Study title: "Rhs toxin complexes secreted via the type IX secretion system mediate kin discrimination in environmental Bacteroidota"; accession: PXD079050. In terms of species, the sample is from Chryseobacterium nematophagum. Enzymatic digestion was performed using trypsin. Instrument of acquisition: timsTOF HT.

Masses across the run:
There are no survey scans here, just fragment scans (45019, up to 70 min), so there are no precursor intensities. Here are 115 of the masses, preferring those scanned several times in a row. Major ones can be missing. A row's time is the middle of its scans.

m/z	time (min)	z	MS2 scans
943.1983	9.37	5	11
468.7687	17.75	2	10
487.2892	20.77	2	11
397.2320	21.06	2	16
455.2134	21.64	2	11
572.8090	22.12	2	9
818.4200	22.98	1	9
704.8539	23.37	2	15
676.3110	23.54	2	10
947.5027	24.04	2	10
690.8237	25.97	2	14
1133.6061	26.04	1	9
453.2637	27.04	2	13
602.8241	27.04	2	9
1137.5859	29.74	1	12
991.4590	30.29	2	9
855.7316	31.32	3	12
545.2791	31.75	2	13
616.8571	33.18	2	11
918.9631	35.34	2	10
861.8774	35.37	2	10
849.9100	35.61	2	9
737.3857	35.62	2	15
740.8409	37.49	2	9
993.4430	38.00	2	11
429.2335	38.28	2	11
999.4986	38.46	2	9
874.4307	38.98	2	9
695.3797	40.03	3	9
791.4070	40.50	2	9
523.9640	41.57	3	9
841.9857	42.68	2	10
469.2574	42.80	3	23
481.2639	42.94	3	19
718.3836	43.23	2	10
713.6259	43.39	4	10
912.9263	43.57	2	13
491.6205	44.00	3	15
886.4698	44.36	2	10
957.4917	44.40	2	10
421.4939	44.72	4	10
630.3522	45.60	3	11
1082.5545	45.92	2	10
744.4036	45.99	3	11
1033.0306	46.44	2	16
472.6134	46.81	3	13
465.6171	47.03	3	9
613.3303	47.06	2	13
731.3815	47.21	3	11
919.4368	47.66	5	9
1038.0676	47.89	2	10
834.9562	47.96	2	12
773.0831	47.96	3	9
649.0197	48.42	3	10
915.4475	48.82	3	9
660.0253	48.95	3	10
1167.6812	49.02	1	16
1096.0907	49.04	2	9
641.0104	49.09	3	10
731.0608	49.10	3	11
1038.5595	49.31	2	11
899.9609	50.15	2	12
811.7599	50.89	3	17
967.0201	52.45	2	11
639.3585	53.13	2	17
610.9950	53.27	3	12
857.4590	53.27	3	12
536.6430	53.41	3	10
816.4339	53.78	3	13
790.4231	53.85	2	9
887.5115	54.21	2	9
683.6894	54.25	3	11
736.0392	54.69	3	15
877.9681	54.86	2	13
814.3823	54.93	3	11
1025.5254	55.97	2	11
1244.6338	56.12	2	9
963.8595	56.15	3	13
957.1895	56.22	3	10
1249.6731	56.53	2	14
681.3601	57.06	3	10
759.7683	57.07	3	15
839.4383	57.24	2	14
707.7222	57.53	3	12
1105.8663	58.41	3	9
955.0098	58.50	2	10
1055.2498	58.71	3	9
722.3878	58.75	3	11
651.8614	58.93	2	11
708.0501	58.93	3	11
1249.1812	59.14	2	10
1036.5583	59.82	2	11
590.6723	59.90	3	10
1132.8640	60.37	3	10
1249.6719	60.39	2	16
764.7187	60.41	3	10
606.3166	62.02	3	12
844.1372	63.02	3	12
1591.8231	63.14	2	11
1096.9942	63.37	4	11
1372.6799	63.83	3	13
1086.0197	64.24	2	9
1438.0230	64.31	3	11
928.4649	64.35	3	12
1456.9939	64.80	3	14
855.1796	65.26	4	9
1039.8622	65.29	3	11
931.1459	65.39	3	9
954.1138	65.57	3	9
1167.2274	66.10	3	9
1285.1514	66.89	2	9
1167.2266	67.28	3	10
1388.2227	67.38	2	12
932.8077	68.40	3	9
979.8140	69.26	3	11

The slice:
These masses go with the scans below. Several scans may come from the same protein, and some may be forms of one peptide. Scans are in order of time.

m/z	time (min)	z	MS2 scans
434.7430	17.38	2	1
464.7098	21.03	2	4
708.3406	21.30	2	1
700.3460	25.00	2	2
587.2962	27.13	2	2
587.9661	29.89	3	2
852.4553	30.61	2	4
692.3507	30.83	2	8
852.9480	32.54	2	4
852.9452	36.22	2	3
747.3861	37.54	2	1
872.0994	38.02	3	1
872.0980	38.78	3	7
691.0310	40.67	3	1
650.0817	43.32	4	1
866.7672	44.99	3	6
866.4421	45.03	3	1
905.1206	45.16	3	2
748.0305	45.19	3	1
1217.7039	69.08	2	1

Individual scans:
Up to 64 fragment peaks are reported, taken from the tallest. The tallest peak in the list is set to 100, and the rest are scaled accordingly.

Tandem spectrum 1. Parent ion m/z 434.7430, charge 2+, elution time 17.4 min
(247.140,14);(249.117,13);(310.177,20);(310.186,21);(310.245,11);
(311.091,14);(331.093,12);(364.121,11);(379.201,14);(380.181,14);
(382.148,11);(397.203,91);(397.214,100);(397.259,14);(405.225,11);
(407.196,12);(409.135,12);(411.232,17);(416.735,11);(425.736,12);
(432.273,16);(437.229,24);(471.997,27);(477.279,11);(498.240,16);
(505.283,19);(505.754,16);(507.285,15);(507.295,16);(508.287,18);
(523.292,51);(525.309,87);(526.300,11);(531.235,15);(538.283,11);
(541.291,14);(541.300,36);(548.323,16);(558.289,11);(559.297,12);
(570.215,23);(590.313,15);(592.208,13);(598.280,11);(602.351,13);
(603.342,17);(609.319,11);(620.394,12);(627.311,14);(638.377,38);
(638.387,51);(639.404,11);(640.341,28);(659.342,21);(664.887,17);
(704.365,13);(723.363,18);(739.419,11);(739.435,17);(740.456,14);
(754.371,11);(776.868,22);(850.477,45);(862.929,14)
Top candidate: ETLKSYK
Estimated probability: 0.98
Peaks accounted for:
ion	m/z
y2	310.177
y3	397.203
y4	525.309
y5	638.387
y6	739.435
y3-H2O	379.201
y3-NH3	380.181
y4-H2O	507.295
y4-NH3	508.287
b5-H2O	541.300
b6-H2O	704.365
parent-H2O++	425.736

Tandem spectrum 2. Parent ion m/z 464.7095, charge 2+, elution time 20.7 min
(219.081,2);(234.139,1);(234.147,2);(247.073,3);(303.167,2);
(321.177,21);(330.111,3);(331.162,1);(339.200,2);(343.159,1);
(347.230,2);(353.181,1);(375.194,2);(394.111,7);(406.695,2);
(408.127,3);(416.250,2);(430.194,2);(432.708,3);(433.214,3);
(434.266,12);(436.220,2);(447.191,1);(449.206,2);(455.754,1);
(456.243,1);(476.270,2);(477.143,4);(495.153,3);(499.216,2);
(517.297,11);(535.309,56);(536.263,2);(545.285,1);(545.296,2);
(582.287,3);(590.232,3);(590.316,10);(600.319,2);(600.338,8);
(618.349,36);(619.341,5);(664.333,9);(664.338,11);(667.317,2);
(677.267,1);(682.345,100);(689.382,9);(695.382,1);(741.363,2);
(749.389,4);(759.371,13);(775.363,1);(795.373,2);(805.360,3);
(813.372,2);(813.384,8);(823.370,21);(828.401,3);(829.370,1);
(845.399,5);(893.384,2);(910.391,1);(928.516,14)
Top candidate: DMM(ox)TISSK
Estimated probability: 0.99
Peaks accounted for:
ion	m/z
y2	234.147
y3	321.177
y4	434.266
y5	535.309
y6	682.345
y7	813.384
b2	247.073
b3	394.111
b4	495.153
y3-H2O	303.167
y4-H2O	416.250
y5-H2O	517.297
y6-CH4SO	618.349
y6-H2O	664.333
y7-CH4SO	749.389
y7-H2O	795.373
b3-CH4SO	330.111
b4-H2O	477.143
b5-H2O	590.232
b6-H2O	677.267
a2	219.081
parent-CH4SO++	432.708
internal-M(ox)TIS	449.206

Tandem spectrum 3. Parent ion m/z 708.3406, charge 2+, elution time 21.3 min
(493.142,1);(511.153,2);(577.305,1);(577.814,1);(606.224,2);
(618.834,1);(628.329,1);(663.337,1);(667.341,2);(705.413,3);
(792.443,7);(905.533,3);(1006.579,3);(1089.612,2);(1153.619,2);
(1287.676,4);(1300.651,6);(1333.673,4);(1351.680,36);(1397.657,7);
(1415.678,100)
Top candidate: DM(ox)M(ox)TISSKETLK
Estimated probability: 0.99
Peaks accounted for:
ion	m/z
y6	705.413
y7	792.443
y8	905.533
y9	1006.579
y10	1153.619
y10++	577.305
y11	1300.651
b4	511.153
y10-CH4SO	1089.612
b4-H2O	493.142
b5-H2O	606.224
parent	1415.678

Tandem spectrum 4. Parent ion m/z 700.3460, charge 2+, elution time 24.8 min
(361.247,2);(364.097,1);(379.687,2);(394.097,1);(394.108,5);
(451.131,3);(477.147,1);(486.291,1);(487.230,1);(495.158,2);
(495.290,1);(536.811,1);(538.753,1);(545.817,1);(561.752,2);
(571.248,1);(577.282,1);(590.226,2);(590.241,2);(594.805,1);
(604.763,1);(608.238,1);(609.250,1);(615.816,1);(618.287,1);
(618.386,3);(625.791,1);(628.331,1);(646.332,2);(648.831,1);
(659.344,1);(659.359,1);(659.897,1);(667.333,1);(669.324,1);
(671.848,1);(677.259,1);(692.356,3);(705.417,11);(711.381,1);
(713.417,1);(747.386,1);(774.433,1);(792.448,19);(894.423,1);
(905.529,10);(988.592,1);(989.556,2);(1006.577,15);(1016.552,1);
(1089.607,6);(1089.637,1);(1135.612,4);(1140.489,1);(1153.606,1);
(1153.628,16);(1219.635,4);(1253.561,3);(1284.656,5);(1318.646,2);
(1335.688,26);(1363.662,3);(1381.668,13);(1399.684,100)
Relative to scan 3, this peptide measures about 15.99 Da lighter. The peaks in common include scan 3's y6, y7, y8, y9 and y10. Shifted by that mass: scan 3's b4 to 495.158, y11 to 1284.656.
Top candidate: DMM(ox)TISSKETLK
Estimated probability: 0.95
Peaks accounted for:
ion	m/z
y3	361.247
y5	618.386
y6	705.417
y7	792.448
y8	905.529
y9	1006.577
y10	1153.606
y11	1284.656
b3	394.108
b4	495.158
b5	608.238
b10	1140.489
b11	1253.561
y7-H2O	774.433
y9-NH3	989.556
y10-CH4SO	1089.607
y10-H2O	1135.612
b4-H2O	477.147
b5-H2O	590.226
b6-H2O	677.259
b10-H2O++	561.752
b11-H2O++	618.287
parent	1399.684

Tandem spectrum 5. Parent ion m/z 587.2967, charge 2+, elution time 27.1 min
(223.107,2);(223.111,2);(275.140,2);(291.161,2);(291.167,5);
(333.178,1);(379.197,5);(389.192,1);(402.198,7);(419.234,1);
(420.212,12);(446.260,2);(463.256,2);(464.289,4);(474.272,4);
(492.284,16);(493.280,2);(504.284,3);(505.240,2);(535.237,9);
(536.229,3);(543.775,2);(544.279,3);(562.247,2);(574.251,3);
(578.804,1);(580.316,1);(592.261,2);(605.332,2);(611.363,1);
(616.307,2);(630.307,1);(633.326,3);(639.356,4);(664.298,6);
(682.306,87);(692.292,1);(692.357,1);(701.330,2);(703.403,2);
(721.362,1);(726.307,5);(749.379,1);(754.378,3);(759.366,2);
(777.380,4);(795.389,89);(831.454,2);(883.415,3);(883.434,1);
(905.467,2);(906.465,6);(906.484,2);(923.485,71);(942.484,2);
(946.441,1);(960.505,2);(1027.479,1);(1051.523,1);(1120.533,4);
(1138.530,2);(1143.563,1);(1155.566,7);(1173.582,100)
Top candidate: SYKIFDESGK
Estimated probability: 0.99
Peaks accounted for:
ion	m/z
y3	291.167
y4	420.212
y5	535.237
y6	682.306
y7	795.389
y8	923.485
y9++	543.775
b3	379.197
b4	492.284
b5	639.356
b6	754.378
b7	883.415
b9	1027.479
y4-H2O	402.198
y6-H2O	664.298
y7-H2O	777.380
y7-H2O++	389.192
y8-H2O	905.467
y8-NH3	906.465
b4-H2O	474.272
b9-H2O++	505.240
a2	223.107
a4	464.289
parent	1173.582
internal-KIFD	504.284
y9++ M+1	544.279
Looks chimeric with: LVEQTGVIGEK [z=2] - y3 333.178, y4 446.260, y7 703.403, y8 831.454, y9 960.505

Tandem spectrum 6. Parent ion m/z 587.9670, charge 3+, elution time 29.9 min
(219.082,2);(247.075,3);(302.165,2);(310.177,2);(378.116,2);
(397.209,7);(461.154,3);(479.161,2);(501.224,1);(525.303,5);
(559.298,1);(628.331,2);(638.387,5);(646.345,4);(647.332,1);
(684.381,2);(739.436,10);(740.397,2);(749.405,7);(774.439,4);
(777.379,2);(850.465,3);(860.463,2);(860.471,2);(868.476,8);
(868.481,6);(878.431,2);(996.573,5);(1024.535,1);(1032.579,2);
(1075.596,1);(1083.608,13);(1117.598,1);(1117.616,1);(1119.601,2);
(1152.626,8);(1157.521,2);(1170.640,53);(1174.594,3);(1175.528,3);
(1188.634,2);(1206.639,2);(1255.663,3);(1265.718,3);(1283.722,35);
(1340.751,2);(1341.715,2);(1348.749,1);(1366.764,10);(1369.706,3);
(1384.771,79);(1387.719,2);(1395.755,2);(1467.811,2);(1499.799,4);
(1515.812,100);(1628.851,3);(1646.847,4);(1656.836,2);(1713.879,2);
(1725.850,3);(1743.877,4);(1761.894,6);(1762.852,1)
Compared with scan 1, the neutral mass is about 893.41 Da heavier. The peaks in common include scan 1's y2, y3, y4, y5 and y6.
Top candidate: DMMTISSKETLKSYK
Estimated probability: 0.99
Peaks accounted for:
ion	m/z
y2	310.177
y3	397.209
y4	525.303
y5	638.387
y6	739.436
y7	868.476
y8	996.573
y9	1083.608
y10	1170.640
y11	1283.722
y12	1384.771
y13	1515.812
y14	1646.847
b2	247.075
b3	378.116
b4	479.161
y7-H2O	850.465
y10-H2O	1152.626
y11-H2O	1265.718
y12-H2O	1366.764
y12-NH3++	684.381
y13-H2O++	749.405
y14-H2O	1628.851
b4-H2O	461.154
a2	219.082

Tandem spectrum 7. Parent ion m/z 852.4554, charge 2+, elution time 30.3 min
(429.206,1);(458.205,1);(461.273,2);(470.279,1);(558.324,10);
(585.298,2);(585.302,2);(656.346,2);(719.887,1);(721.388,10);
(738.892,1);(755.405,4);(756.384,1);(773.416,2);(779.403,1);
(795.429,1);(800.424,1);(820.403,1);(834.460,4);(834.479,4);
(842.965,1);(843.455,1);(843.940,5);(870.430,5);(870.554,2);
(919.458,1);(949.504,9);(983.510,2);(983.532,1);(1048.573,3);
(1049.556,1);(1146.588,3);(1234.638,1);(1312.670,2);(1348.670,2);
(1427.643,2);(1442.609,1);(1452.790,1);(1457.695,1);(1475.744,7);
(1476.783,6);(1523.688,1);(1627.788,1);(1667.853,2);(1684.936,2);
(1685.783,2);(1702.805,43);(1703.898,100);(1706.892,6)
Top candidate: NLKNDAVDIYPSQVK
Estimated probability: 0.99
Peaks accounted for:
ion	m/z
y4	461.273
y5	558.324
y6	721.388
y7	834.479
y8	949.504
y9	1048.573
y11	1234.638
y12	1348.670
y13	1476.783
y13++	738.892
y14++	795.429
b4	470.279
b5	585.298
b6	656.346
b7	755.405
b8	870.430
b9	983.510
b10	1146.588
b14++	779.403
b12-H2O	1312.670
parent-H2O++	843.455
parent-NH3++	843.940
parent	1703.898

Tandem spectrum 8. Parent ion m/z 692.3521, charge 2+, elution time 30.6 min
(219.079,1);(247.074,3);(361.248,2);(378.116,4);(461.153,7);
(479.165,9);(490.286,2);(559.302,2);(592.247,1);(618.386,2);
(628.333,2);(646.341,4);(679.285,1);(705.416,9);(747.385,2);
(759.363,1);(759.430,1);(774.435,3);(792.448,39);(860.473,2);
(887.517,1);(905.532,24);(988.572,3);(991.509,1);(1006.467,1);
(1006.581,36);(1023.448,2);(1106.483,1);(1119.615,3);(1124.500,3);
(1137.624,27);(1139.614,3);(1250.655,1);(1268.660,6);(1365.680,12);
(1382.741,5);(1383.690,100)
Relative to scan 4, this peptide measures about 15.99 Da lighter. Shared peaks include that scan's y3, y5, y6, y7, y8 and y9. Shifted by that mass: scan 4's b3 to 378.116, b4 to 479.165, b5 to 592.247, b10 to 1124.500, y10 to 1137.624.
Top candidate: DMMTISSKETLK
Estimated probability: 0.99
Peaks accounted for:
ion	m/z
y3	361.248
y4	490.286
y5	618.386
y6	705.416
y7	792.448
y8	905.532
y9	1006.581
y10	1137.624
y11	1268.660
b2	247.074
b3	378.116
b4	479.165
b5	592.247
b6	679.285
b9	1023.448
b10	1124.500
y7-H2O	774.435
y8-H2O	887.517
y9-H2O	988.572
y10-H2O	1119.615
y11-H2O	1250.655
b4-H2O	461.153
b10-H2O	1106.483
a2	219.079
parent	1383.690

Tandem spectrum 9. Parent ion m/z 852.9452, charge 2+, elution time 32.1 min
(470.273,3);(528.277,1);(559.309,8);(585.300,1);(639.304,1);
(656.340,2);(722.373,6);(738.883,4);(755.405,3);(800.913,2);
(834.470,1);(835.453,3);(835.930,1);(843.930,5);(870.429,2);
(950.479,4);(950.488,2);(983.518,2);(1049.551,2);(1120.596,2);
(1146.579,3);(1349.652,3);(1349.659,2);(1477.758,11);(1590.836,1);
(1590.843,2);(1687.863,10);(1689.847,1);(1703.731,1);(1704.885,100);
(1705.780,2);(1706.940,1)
Against scan 7, the neutral mass is about 0.98 Da heavier. The peaks in common include that scan's b4, b5, b6, b7, b8, b9 and b10. Shifted by that mass: scan 7's y5 to 559.309, y6 to 722.373, y7 to 835.453, y8 to 950.479, y9 to 1049.551.
Top candidate: NLKNDAVDIYPSQ(deam)VK
Estimated probability: 0.95
Peaks accounted for:
ion	m/z
y5	559.309
y6	722.373
y7	835.453
y8	950.479
y9	1049.551
y10	1120.596
y12	1349.659
y13	1477.758
y14	1590.836
b4	470.273
b5	585.300
b6	656.340
b7	755.405
b8	870.429
b9	983.518
b10	1146.579
b6-NH3	639.304
parent	1704.885

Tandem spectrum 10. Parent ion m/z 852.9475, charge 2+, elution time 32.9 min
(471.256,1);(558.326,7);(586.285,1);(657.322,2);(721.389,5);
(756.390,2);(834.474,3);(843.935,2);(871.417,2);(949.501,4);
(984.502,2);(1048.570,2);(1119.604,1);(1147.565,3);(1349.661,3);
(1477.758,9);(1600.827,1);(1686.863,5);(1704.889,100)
Compared with scan 7, this peptide measures about 0.98 Da heavier. Recurring here: scan 7's y5, y6, y7, y8 and y9. Shifted by that mass: that scan's b4 to 471.256, b5 to 586.285, b6 to 657.322, b7 to 756.390, b8 to 871.417.
Top candidate: NLKN(deam)DAVDIYPSQVK
Estimated probability: 0.98
Peaks accounted for:
ion	m/z
y5	558.326
y6	721.389
y7	834.474
y8	949.501
y9	1048.570
y10	1119.604
y12	1349.661
y13	1477.758
b4	471.256
b5	586.285
b6	657.322
b7	756.390
b8	871.417
b9	984.502
b10	1147.565
parent-H2O++	843.935
parent	1704.889

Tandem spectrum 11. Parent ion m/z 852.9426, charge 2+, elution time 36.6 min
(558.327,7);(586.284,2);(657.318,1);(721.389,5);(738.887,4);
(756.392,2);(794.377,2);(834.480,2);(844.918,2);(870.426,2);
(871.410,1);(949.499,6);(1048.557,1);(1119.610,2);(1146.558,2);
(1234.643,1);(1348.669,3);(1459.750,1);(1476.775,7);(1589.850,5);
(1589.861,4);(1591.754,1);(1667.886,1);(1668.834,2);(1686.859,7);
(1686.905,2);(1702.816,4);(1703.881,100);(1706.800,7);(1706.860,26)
Same precursor as scan 10, but 4 min later. A modification may sit on another residue here, which would move the fragments between the two sites. Recurring here: that scan's b7, b8, y5, y6, y7, y8, y9 and y10.
Top candidate: N(deam)LKNDAVDIYPSQVK
Estimated probability: 0.98
Peaks accounted for:
ion	m/z
y5	558.327
y6	721.389
y7	834.480
y8	949.499
y9	1048.557
y10	1119.610
y11	1234.643
y12	1348.669
y13	1476.775
y13++	738.887
y14	1589.850
b5	586.284
b6	657.318
b7	756.392
b8	871.410
y13-NH3	1459.750

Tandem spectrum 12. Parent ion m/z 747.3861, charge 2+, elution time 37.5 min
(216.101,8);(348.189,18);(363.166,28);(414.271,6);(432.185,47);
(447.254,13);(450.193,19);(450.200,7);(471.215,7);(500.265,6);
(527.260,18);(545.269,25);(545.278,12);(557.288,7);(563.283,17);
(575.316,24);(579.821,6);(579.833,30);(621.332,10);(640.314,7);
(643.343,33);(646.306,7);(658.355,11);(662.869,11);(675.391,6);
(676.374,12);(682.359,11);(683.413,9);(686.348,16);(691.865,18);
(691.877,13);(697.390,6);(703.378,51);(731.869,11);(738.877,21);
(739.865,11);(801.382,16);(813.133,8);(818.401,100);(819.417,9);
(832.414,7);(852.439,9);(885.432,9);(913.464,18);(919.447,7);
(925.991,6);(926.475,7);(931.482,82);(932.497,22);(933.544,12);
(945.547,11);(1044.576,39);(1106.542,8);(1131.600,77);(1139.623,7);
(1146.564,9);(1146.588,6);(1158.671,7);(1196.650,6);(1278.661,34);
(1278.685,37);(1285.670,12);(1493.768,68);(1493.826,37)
Top candidate: SQFSILDQQVNSK
Estimated probability: 0.99
Peaks accounted for:
ion	m/z
y3	348.189
y4	447.254
y5	575.316
y6	703.378
y7	818.401
y8	931.482
y9	1044.576
y10	1131.600
y11	1278.661
b2	216.101
b3	363.166
b4	450.200
b5	563.283
b6	676.374
b8	919.447
b10	1146.588
y6-NH3	686.348
y7-NH3	801.382
y8-H2O	913.464
y10-H2O++	557.288
b4-H2O	432.185
b5-H2O	545.269
b6-H2O	658.355
parent-NH3++	738.877
parent	1493.768

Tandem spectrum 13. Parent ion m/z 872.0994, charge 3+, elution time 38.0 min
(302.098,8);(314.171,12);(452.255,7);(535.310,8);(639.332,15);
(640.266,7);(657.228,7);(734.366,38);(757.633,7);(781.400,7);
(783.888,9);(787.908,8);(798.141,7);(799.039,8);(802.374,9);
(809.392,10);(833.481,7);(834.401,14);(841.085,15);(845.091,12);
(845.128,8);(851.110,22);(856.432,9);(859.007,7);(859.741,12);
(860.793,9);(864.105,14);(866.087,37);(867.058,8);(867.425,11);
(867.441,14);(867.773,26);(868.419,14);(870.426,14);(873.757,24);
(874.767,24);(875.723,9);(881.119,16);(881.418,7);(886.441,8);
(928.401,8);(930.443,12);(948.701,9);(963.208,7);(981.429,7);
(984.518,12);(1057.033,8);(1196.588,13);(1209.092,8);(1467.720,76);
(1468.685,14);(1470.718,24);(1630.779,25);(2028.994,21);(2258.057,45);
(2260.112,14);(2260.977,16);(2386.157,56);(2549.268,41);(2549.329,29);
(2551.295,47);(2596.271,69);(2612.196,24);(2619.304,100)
Top candidate: no confident match

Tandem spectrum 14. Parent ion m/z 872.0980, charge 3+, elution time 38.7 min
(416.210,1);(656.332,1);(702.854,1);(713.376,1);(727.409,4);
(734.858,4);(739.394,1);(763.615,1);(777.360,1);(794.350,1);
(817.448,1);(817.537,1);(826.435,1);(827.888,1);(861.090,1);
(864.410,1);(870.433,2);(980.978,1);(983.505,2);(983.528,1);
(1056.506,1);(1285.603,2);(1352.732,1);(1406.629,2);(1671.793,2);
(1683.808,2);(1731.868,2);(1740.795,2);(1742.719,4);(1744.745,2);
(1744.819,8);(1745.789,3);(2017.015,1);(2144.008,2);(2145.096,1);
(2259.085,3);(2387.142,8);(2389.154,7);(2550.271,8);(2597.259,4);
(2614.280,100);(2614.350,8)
Top candidate: NLKNDAVDIYPSQ(deam)VKDM(ox)MTISSK
Estimated probability: 0.40
Lower-ranked matches: NLKNDAVDIYPSQ(deam)VKDMM(ox)TISSK (0.35)
Peaks accounted for, assuming the first:
ion	m/z
y9	1056.506
y13++	734.858
y15	1744.819
y20	2259.085
y21	2387.142
b6	656.332
b8	870.433
b9	983.505
y13-CH4SO++	702.854
y15-NH3++	864.410
parent	2614.280

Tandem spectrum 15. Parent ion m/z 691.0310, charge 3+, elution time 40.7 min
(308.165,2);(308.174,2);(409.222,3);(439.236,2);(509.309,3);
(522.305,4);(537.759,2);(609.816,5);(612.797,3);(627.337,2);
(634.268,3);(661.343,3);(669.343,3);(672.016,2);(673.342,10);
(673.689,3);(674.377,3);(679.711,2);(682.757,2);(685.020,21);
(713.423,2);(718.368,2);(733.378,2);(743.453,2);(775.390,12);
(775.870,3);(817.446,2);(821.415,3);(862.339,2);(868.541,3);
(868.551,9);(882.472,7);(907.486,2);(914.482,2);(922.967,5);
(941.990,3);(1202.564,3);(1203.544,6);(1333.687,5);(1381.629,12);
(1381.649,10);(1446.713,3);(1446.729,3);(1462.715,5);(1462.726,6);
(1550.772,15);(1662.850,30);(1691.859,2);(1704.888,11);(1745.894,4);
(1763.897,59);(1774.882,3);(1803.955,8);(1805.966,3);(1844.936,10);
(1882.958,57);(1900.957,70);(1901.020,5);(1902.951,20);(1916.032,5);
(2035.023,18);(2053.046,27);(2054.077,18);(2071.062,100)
Top candidate: GIHTLSQLATEEMEISRR
Estimated probability: 0.90
Peaks accounted for:
ion	m/z
y12	1462.726
y13++	775.390
y14	1662.850
y15	1763.897
y16	1900.957
y17+++	672.016
b3	308.174
b4	409.222
b5	522.305
y15-H2O	1745.894
y16-H2O	1882.958
y16-H2O++	941.990
parent-H2O+++	685.020
parent	2071.062

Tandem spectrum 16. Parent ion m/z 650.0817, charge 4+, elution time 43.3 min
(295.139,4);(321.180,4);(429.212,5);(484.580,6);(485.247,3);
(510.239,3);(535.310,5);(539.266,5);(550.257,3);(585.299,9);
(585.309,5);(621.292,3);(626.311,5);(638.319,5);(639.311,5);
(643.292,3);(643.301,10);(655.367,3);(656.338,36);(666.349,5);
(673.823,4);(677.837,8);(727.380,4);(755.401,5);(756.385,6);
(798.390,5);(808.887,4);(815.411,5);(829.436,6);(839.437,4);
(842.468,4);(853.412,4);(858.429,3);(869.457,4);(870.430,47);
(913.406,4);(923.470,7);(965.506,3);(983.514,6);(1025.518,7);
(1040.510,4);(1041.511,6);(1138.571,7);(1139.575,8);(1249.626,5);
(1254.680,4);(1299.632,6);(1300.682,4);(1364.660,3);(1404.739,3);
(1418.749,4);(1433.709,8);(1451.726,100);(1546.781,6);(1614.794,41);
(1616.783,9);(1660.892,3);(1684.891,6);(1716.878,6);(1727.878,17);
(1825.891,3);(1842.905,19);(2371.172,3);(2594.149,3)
Compared with scan 7, this peptide measures about 893.40 Da heavier. The peaks in common include scan 7's b5, b6, b7, b8 and b9. Shifted by that mass: scan 7's y5 to 1451.726 (y13 here), y6 to 1614.794 (y14 here), y7 to 1727.878 (y15 here), y8 to 1842.905 (y16 here).
Top candidate: NLKNDAVDIYPSQVKDMMTISSK
Estimated probability: 0.99
Peaks accounted for:
ion	m/z
y3	321.180
y5	535.310
y6	666.349
y9	1040.510
y10	1139.575
y12++	677.837
y13	1451.726
y13+++	484.580
y14	1614.794
y15	1727.878
y16	1842.905
b5	585.299
b6	656.338
b7	755.401
b8	870.430
b9	983.514
y11-H2O	1249.626
y13-H2O	1433.709
y16-NH3	1825.891
b6-H2O	638.319
b6-NH3	639.311
b8-NH3	853.412
b9-H2O	965.506
internal-KNDA	429.212
y9 M+1	1041.511

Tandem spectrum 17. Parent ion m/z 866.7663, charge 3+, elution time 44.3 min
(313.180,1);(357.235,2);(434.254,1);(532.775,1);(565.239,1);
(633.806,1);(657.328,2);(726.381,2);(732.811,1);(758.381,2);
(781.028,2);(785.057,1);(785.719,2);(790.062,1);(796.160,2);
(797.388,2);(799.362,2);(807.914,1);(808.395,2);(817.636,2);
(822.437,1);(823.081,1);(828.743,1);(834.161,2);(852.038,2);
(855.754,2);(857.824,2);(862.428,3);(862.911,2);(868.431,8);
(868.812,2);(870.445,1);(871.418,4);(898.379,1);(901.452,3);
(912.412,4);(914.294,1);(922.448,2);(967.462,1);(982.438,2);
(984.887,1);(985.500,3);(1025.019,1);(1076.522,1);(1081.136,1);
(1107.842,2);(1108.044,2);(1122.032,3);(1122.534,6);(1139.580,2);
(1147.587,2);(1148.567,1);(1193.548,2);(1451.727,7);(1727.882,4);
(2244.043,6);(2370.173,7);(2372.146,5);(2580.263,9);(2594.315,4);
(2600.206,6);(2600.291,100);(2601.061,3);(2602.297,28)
Relative to scan 16, this peptide measures about 0.98 Da heavier. Shared peaks include that scan's y10, y13 and y15. Shifted by that mass: scan 16's b6 to 657.328, b8 to 871.418.
Top candidate: NLKN(deam)DAVDIYPSQVKDMMTISSK
Estimated probability: 0.80
Peaks accounted for:
ion	m/z
y4	434.254
y7	797.388
y8	912.412
y10	1139.580
y13	1451.727
y15	1727.882
y20++	1122.032
b6	657.328
b8	871.418
b16++	901.452
b9-NH3	967.462
y20++ M+1	1122.534

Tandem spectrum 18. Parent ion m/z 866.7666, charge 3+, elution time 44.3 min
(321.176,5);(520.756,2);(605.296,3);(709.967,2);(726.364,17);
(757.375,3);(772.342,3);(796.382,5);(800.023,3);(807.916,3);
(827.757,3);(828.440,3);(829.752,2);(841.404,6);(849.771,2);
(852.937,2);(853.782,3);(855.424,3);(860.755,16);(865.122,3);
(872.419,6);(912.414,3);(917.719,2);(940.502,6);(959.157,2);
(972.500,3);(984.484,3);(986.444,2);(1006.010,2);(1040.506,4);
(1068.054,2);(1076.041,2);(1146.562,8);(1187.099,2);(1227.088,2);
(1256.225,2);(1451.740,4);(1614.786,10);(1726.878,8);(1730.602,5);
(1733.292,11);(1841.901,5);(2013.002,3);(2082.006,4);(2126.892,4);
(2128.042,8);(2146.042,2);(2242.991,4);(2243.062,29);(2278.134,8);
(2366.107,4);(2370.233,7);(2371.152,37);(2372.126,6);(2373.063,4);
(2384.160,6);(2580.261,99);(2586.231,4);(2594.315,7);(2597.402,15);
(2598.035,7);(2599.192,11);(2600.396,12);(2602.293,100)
Against scan 16, this peptide measures about 0.98 Da heavier. The peaks in common include that scan's y3, y9, y13 and y14. Moved by the same mass: that scan's b9 to 984.484.
Top candidate: NLKN(deam)DAVDIYPSQVKDMMTISSK
Estimated probability: 0.55
Lower-ranked matches: N(deam)LKNDAVDIYPSQVKDMMTISSK (0.10); NLKNDAVDIYPSQVKDMMTISSK at M+1 (0.10)
Peaks accounted for, assuming the first:
ion	m/z
y3	321.176
y8	912.414
y9	1040.506
y9++	520.756
y13	1451.740
y13++	726.364
y14	1614.786
y18	2013.002
y19	2128.042
y20	2243.062
y21	2371.152
b9	984.484
b20	2278.134
y15-H2O++	855.424
parent-H2O+++	860.755

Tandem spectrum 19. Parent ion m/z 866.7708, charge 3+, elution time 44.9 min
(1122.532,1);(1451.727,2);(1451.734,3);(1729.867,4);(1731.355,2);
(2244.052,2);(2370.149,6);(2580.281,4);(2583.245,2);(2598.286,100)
Top candidate: NLKNDAVDIYPSQVKDMMTISSK at M+1
Estimated probability: 0.45
Lower-ranked matches: NLKN(deam)DAVDIYPSQVKDMMTISSK (0.05)
Peaks accounted for, assuming the first:
ion	m/z
y13	1451.727
y21	2370.149
y10-NH3	1122.532

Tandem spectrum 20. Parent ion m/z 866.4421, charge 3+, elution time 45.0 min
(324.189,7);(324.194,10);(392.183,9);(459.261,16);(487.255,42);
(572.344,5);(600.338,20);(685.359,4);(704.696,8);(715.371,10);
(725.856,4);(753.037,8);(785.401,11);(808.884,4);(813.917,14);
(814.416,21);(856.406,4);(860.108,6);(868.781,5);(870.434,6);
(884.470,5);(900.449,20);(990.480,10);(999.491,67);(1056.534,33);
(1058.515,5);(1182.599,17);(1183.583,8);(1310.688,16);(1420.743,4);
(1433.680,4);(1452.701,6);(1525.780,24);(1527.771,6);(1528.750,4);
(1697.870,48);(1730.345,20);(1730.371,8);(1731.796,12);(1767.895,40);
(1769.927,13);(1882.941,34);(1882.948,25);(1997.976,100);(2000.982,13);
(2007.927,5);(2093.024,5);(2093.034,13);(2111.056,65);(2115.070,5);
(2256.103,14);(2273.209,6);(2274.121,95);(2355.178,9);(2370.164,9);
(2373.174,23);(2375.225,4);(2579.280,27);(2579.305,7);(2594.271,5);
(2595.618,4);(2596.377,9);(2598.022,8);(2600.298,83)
Top candidate: (pyro)-QLVYLDNAATSQKPNSVLEVC(cam)HK
Estimated probability: 0.99
Peaks accounted for:
ion	m/z
y6	785.401
y7	884.470
y10	1182.599
y11	1310.688
y13	1525.780
y15	1697.870
y17	1882.941
y18	1997.976
y18++	999.491
y19	2111.056
y20	2274.121
y21	2373.174
b3	324.189
b4	487.255
b5	600.338
b6	715.371
b8	900.449
b15++	813.917
y12-H2O	1420.743
y18-H2O++	990.480
y19-H2O	2093.034
y20-H2O	2256.103
y21-H2O	2355.178
a4	459.261
a5	572.344
internal-YLD	392.183
b15++ M+1	814.416

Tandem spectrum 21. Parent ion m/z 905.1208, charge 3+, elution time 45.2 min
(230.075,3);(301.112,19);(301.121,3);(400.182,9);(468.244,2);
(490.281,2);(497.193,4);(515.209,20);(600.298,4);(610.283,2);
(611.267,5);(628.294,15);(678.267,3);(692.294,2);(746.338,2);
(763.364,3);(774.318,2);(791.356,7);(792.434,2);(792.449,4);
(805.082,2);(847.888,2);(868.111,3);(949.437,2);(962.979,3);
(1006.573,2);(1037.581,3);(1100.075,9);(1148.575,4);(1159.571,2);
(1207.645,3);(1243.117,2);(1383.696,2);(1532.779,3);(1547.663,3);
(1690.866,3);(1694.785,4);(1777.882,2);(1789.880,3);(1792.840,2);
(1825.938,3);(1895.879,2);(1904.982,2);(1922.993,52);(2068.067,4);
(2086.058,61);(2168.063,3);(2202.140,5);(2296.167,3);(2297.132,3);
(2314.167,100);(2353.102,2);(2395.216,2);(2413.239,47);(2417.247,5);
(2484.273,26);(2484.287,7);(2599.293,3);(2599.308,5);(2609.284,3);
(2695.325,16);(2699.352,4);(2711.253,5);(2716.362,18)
Compared with scan 8, this peptide measures about 1329.65 Da heavier. Recurring here: that scan's y4, y7 and y9. Moved by the same mass: that scan's b9 to 2353.102 (b21 here).
Top candidate: NDAVDIYPSQVKDMMTISSKETLK
Estimated probability: 0.99
Peaks accounted for:
ion	m/z
y4	490.281
y7	792.449
y9	1006.573
y12	1383.696
y16	1825.938
y17	1922.993
y18	2086.058
y19++	1100.075
y20	2314.167
y21	2413.239
y21+++	805.082
y22	2484.273
y23	2599.293
b2	230.075
b3	301.112
b4	400.182
b5	515.209
b6	628.294
b7	791.356
b21	2353.102
y17-H2O	1904.982
y20-H2O	2296.167
y20-NH3	2297.132
y20-H2O++	1148.575
y21-H2O	2395.216
b5-H2O	497.193
b6-H2O	610.283
b6-NH3	611.267
a6	600.298
a7	763.364

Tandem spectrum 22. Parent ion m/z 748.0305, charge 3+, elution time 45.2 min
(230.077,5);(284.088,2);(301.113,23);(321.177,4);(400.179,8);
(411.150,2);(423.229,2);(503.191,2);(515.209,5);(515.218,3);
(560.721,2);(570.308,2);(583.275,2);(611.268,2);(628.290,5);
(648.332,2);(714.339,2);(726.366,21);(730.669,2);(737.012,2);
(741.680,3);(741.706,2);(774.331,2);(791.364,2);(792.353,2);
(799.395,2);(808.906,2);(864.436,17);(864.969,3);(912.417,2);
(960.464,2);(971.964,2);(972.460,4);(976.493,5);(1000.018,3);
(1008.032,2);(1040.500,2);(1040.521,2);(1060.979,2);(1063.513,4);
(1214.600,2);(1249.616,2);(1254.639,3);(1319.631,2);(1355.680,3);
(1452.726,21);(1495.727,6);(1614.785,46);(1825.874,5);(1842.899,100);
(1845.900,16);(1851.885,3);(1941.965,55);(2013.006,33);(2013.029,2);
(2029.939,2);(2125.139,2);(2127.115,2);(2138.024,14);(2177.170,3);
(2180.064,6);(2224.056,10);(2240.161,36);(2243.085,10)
Against scan 16, the neutral mass is about 355.23 Da lighter. Shared peaks include scan 16's y3, y9, y14 and y16. Moved by the same mass: that scan's b5 to 230.077 (b2 here), b6 to 301.113 (b3 here), b7 to 400.179 (b4 here), b8 to 515.209 (b5 here), b9 to 628.290 (b6 here).
Top candidate: NDAVDIYPSQVKDMMTISSK
Estimated probability: 0.90
Peaks accounted for:
ion	m/z
y3	321.177
y8	912.417
y9	1040.521
y13++	726.366
y14	1614.785
y15++	864.436
y16	1842.899
y17	1941.965
y18	2013.006
b2	230.077
b3	301.113
b4	400.179
b5	515.209
b6	628.290
b7	791.364
y6-H2O	648.332
y11-H2O	1249.616
y16-NH3	1825.874
b3-NH3	284.088
b6-NH3	611.268
b7-NH3	774.331
b13-H2O++	714.339

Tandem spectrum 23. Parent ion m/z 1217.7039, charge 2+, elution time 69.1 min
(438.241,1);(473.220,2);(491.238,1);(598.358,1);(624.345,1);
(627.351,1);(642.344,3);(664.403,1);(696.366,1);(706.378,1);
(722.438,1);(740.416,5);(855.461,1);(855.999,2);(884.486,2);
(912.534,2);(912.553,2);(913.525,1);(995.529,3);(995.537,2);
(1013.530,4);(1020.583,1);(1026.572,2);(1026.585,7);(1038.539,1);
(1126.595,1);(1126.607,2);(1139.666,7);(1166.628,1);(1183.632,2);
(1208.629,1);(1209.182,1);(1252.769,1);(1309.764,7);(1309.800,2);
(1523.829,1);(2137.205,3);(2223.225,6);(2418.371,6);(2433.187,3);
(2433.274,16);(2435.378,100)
Top candidate: IVSVNQVSNALGIINPIEEIIAK
Estimated probability: 0.90
Peaks accounted for:
ion	m/z
y8	912.534
y9	1026.585
y10	1139.666
y11	1252.769
y12	1309.764
b7	740.416
b6-NH3	624.345
b10-NH3	995.529
parent-NH3++	1209.182

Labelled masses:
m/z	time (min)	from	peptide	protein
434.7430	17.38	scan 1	ETLKSYK	T9SS C-terminal target domain-containing protein (A0A3M7L5X6)
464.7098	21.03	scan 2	DMM(ox)TISSK	T9SS C-terminal target domain-containing protein (A0A3M7L5X6)
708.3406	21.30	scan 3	DM(ox)M(ox)TISSKETLK	T9SS C-terminal target domain-containing protein (A0A3M7L5X6)
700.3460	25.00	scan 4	DMM(ox)TISSKETLK	T9SS C-terminal target domain-containing protein (A0A3M7L5X6)
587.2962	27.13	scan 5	SYKIFDESGK	T9SS C-terminal target domain-containing protein (A0A3M7L5X6)
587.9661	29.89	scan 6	DMMTISSKETLKSYK	T9SS C-terminal target domain-containing protein (A0A3M7L5X6)
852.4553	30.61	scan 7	NLKNDAVDIYPSQVK	T9SS C-terminal target domain-containing protein (A0A3M7L5X6)
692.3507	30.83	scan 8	DMMTISSKETLK	T9SS C-terminal target domain-containing protein (A0A3M7L5X6)
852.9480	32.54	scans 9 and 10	NLKN(deam)DAVDIYPSQVK	T9SS C-terminal target domain-containing protein (A0A3M7L5X6)
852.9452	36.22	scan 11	N(deam)LKNDAVDIYPSQVK	T9SS C-terminal target domain-containing protein (A0A3M7L5X6)
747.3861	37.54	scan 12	SQFSILDQQVNSK	Cysteine desulfurase (A0A3M7TBU9)
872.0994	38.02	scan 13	not assigned	-
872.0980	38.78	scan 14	NLKNDAVDIYPSQ(deam)VKDM(ox)MTISSK (only a guess)	T9SS C-terminal target domain-containing protein (A0A3M7L5X6), if the peptide is right
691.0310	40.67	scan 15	GIHTLSQLATEEMEISRR	Cysteine desulfurase (A0A3M7TBU9)
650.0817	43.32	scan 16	NLKNDAVDIYPSQVKDMMTISSK	T9SS C-terminal target domain-containing protein (A0A3M7L5X6)
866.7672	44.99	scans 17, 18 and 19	NLKN(deam)DAVDIYPSQVKDMMTISSK (uncertain)	T9SS C-terminal target domain-containing protein (A0A3M7L5X6), if the peptide is right
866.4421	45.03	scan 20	(pyro)-QLVYLDNAATSQKPNSVLEVC(cam)HK	Cysteine desulfurase (A0A3M7TBU9)
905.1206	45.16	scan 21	NDAVDIYPSQVKDMMTISSKETLK	T9SS C-terminal target domain-containing protein (A0A3M7L5X6)
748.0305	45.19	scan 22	NDAVDIYPSQVKDMMTISSK	T9SS C-terminal target domain-containing protein (A0A3M7L5X6)
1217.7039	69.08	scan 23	IVSVNQVSNALGIINPIEEIIAK	Cysteine desulfurase (A0A3M7TBU9)

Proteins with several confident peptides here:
- Scans 1, 2, 3, 4, 5, 6, 7, 8, 9, 10, 11, 16, 21 and 22: 9 peptides of T9SS C-terminal target domain-containing protein (D1632_17685, A0A3M7L5X6). These scans cover residues 200-236 of its 278 residues. Scans 14, 17, 18 and 19 may belong here too.
- Scans 12, 15, 20 and 23: 4 peptides of Cysteine desulfurase (D1631_02550, A0A3M7TBU9). These scans cover residues 9-44, 56-73 and 165-187 of its 406 residues.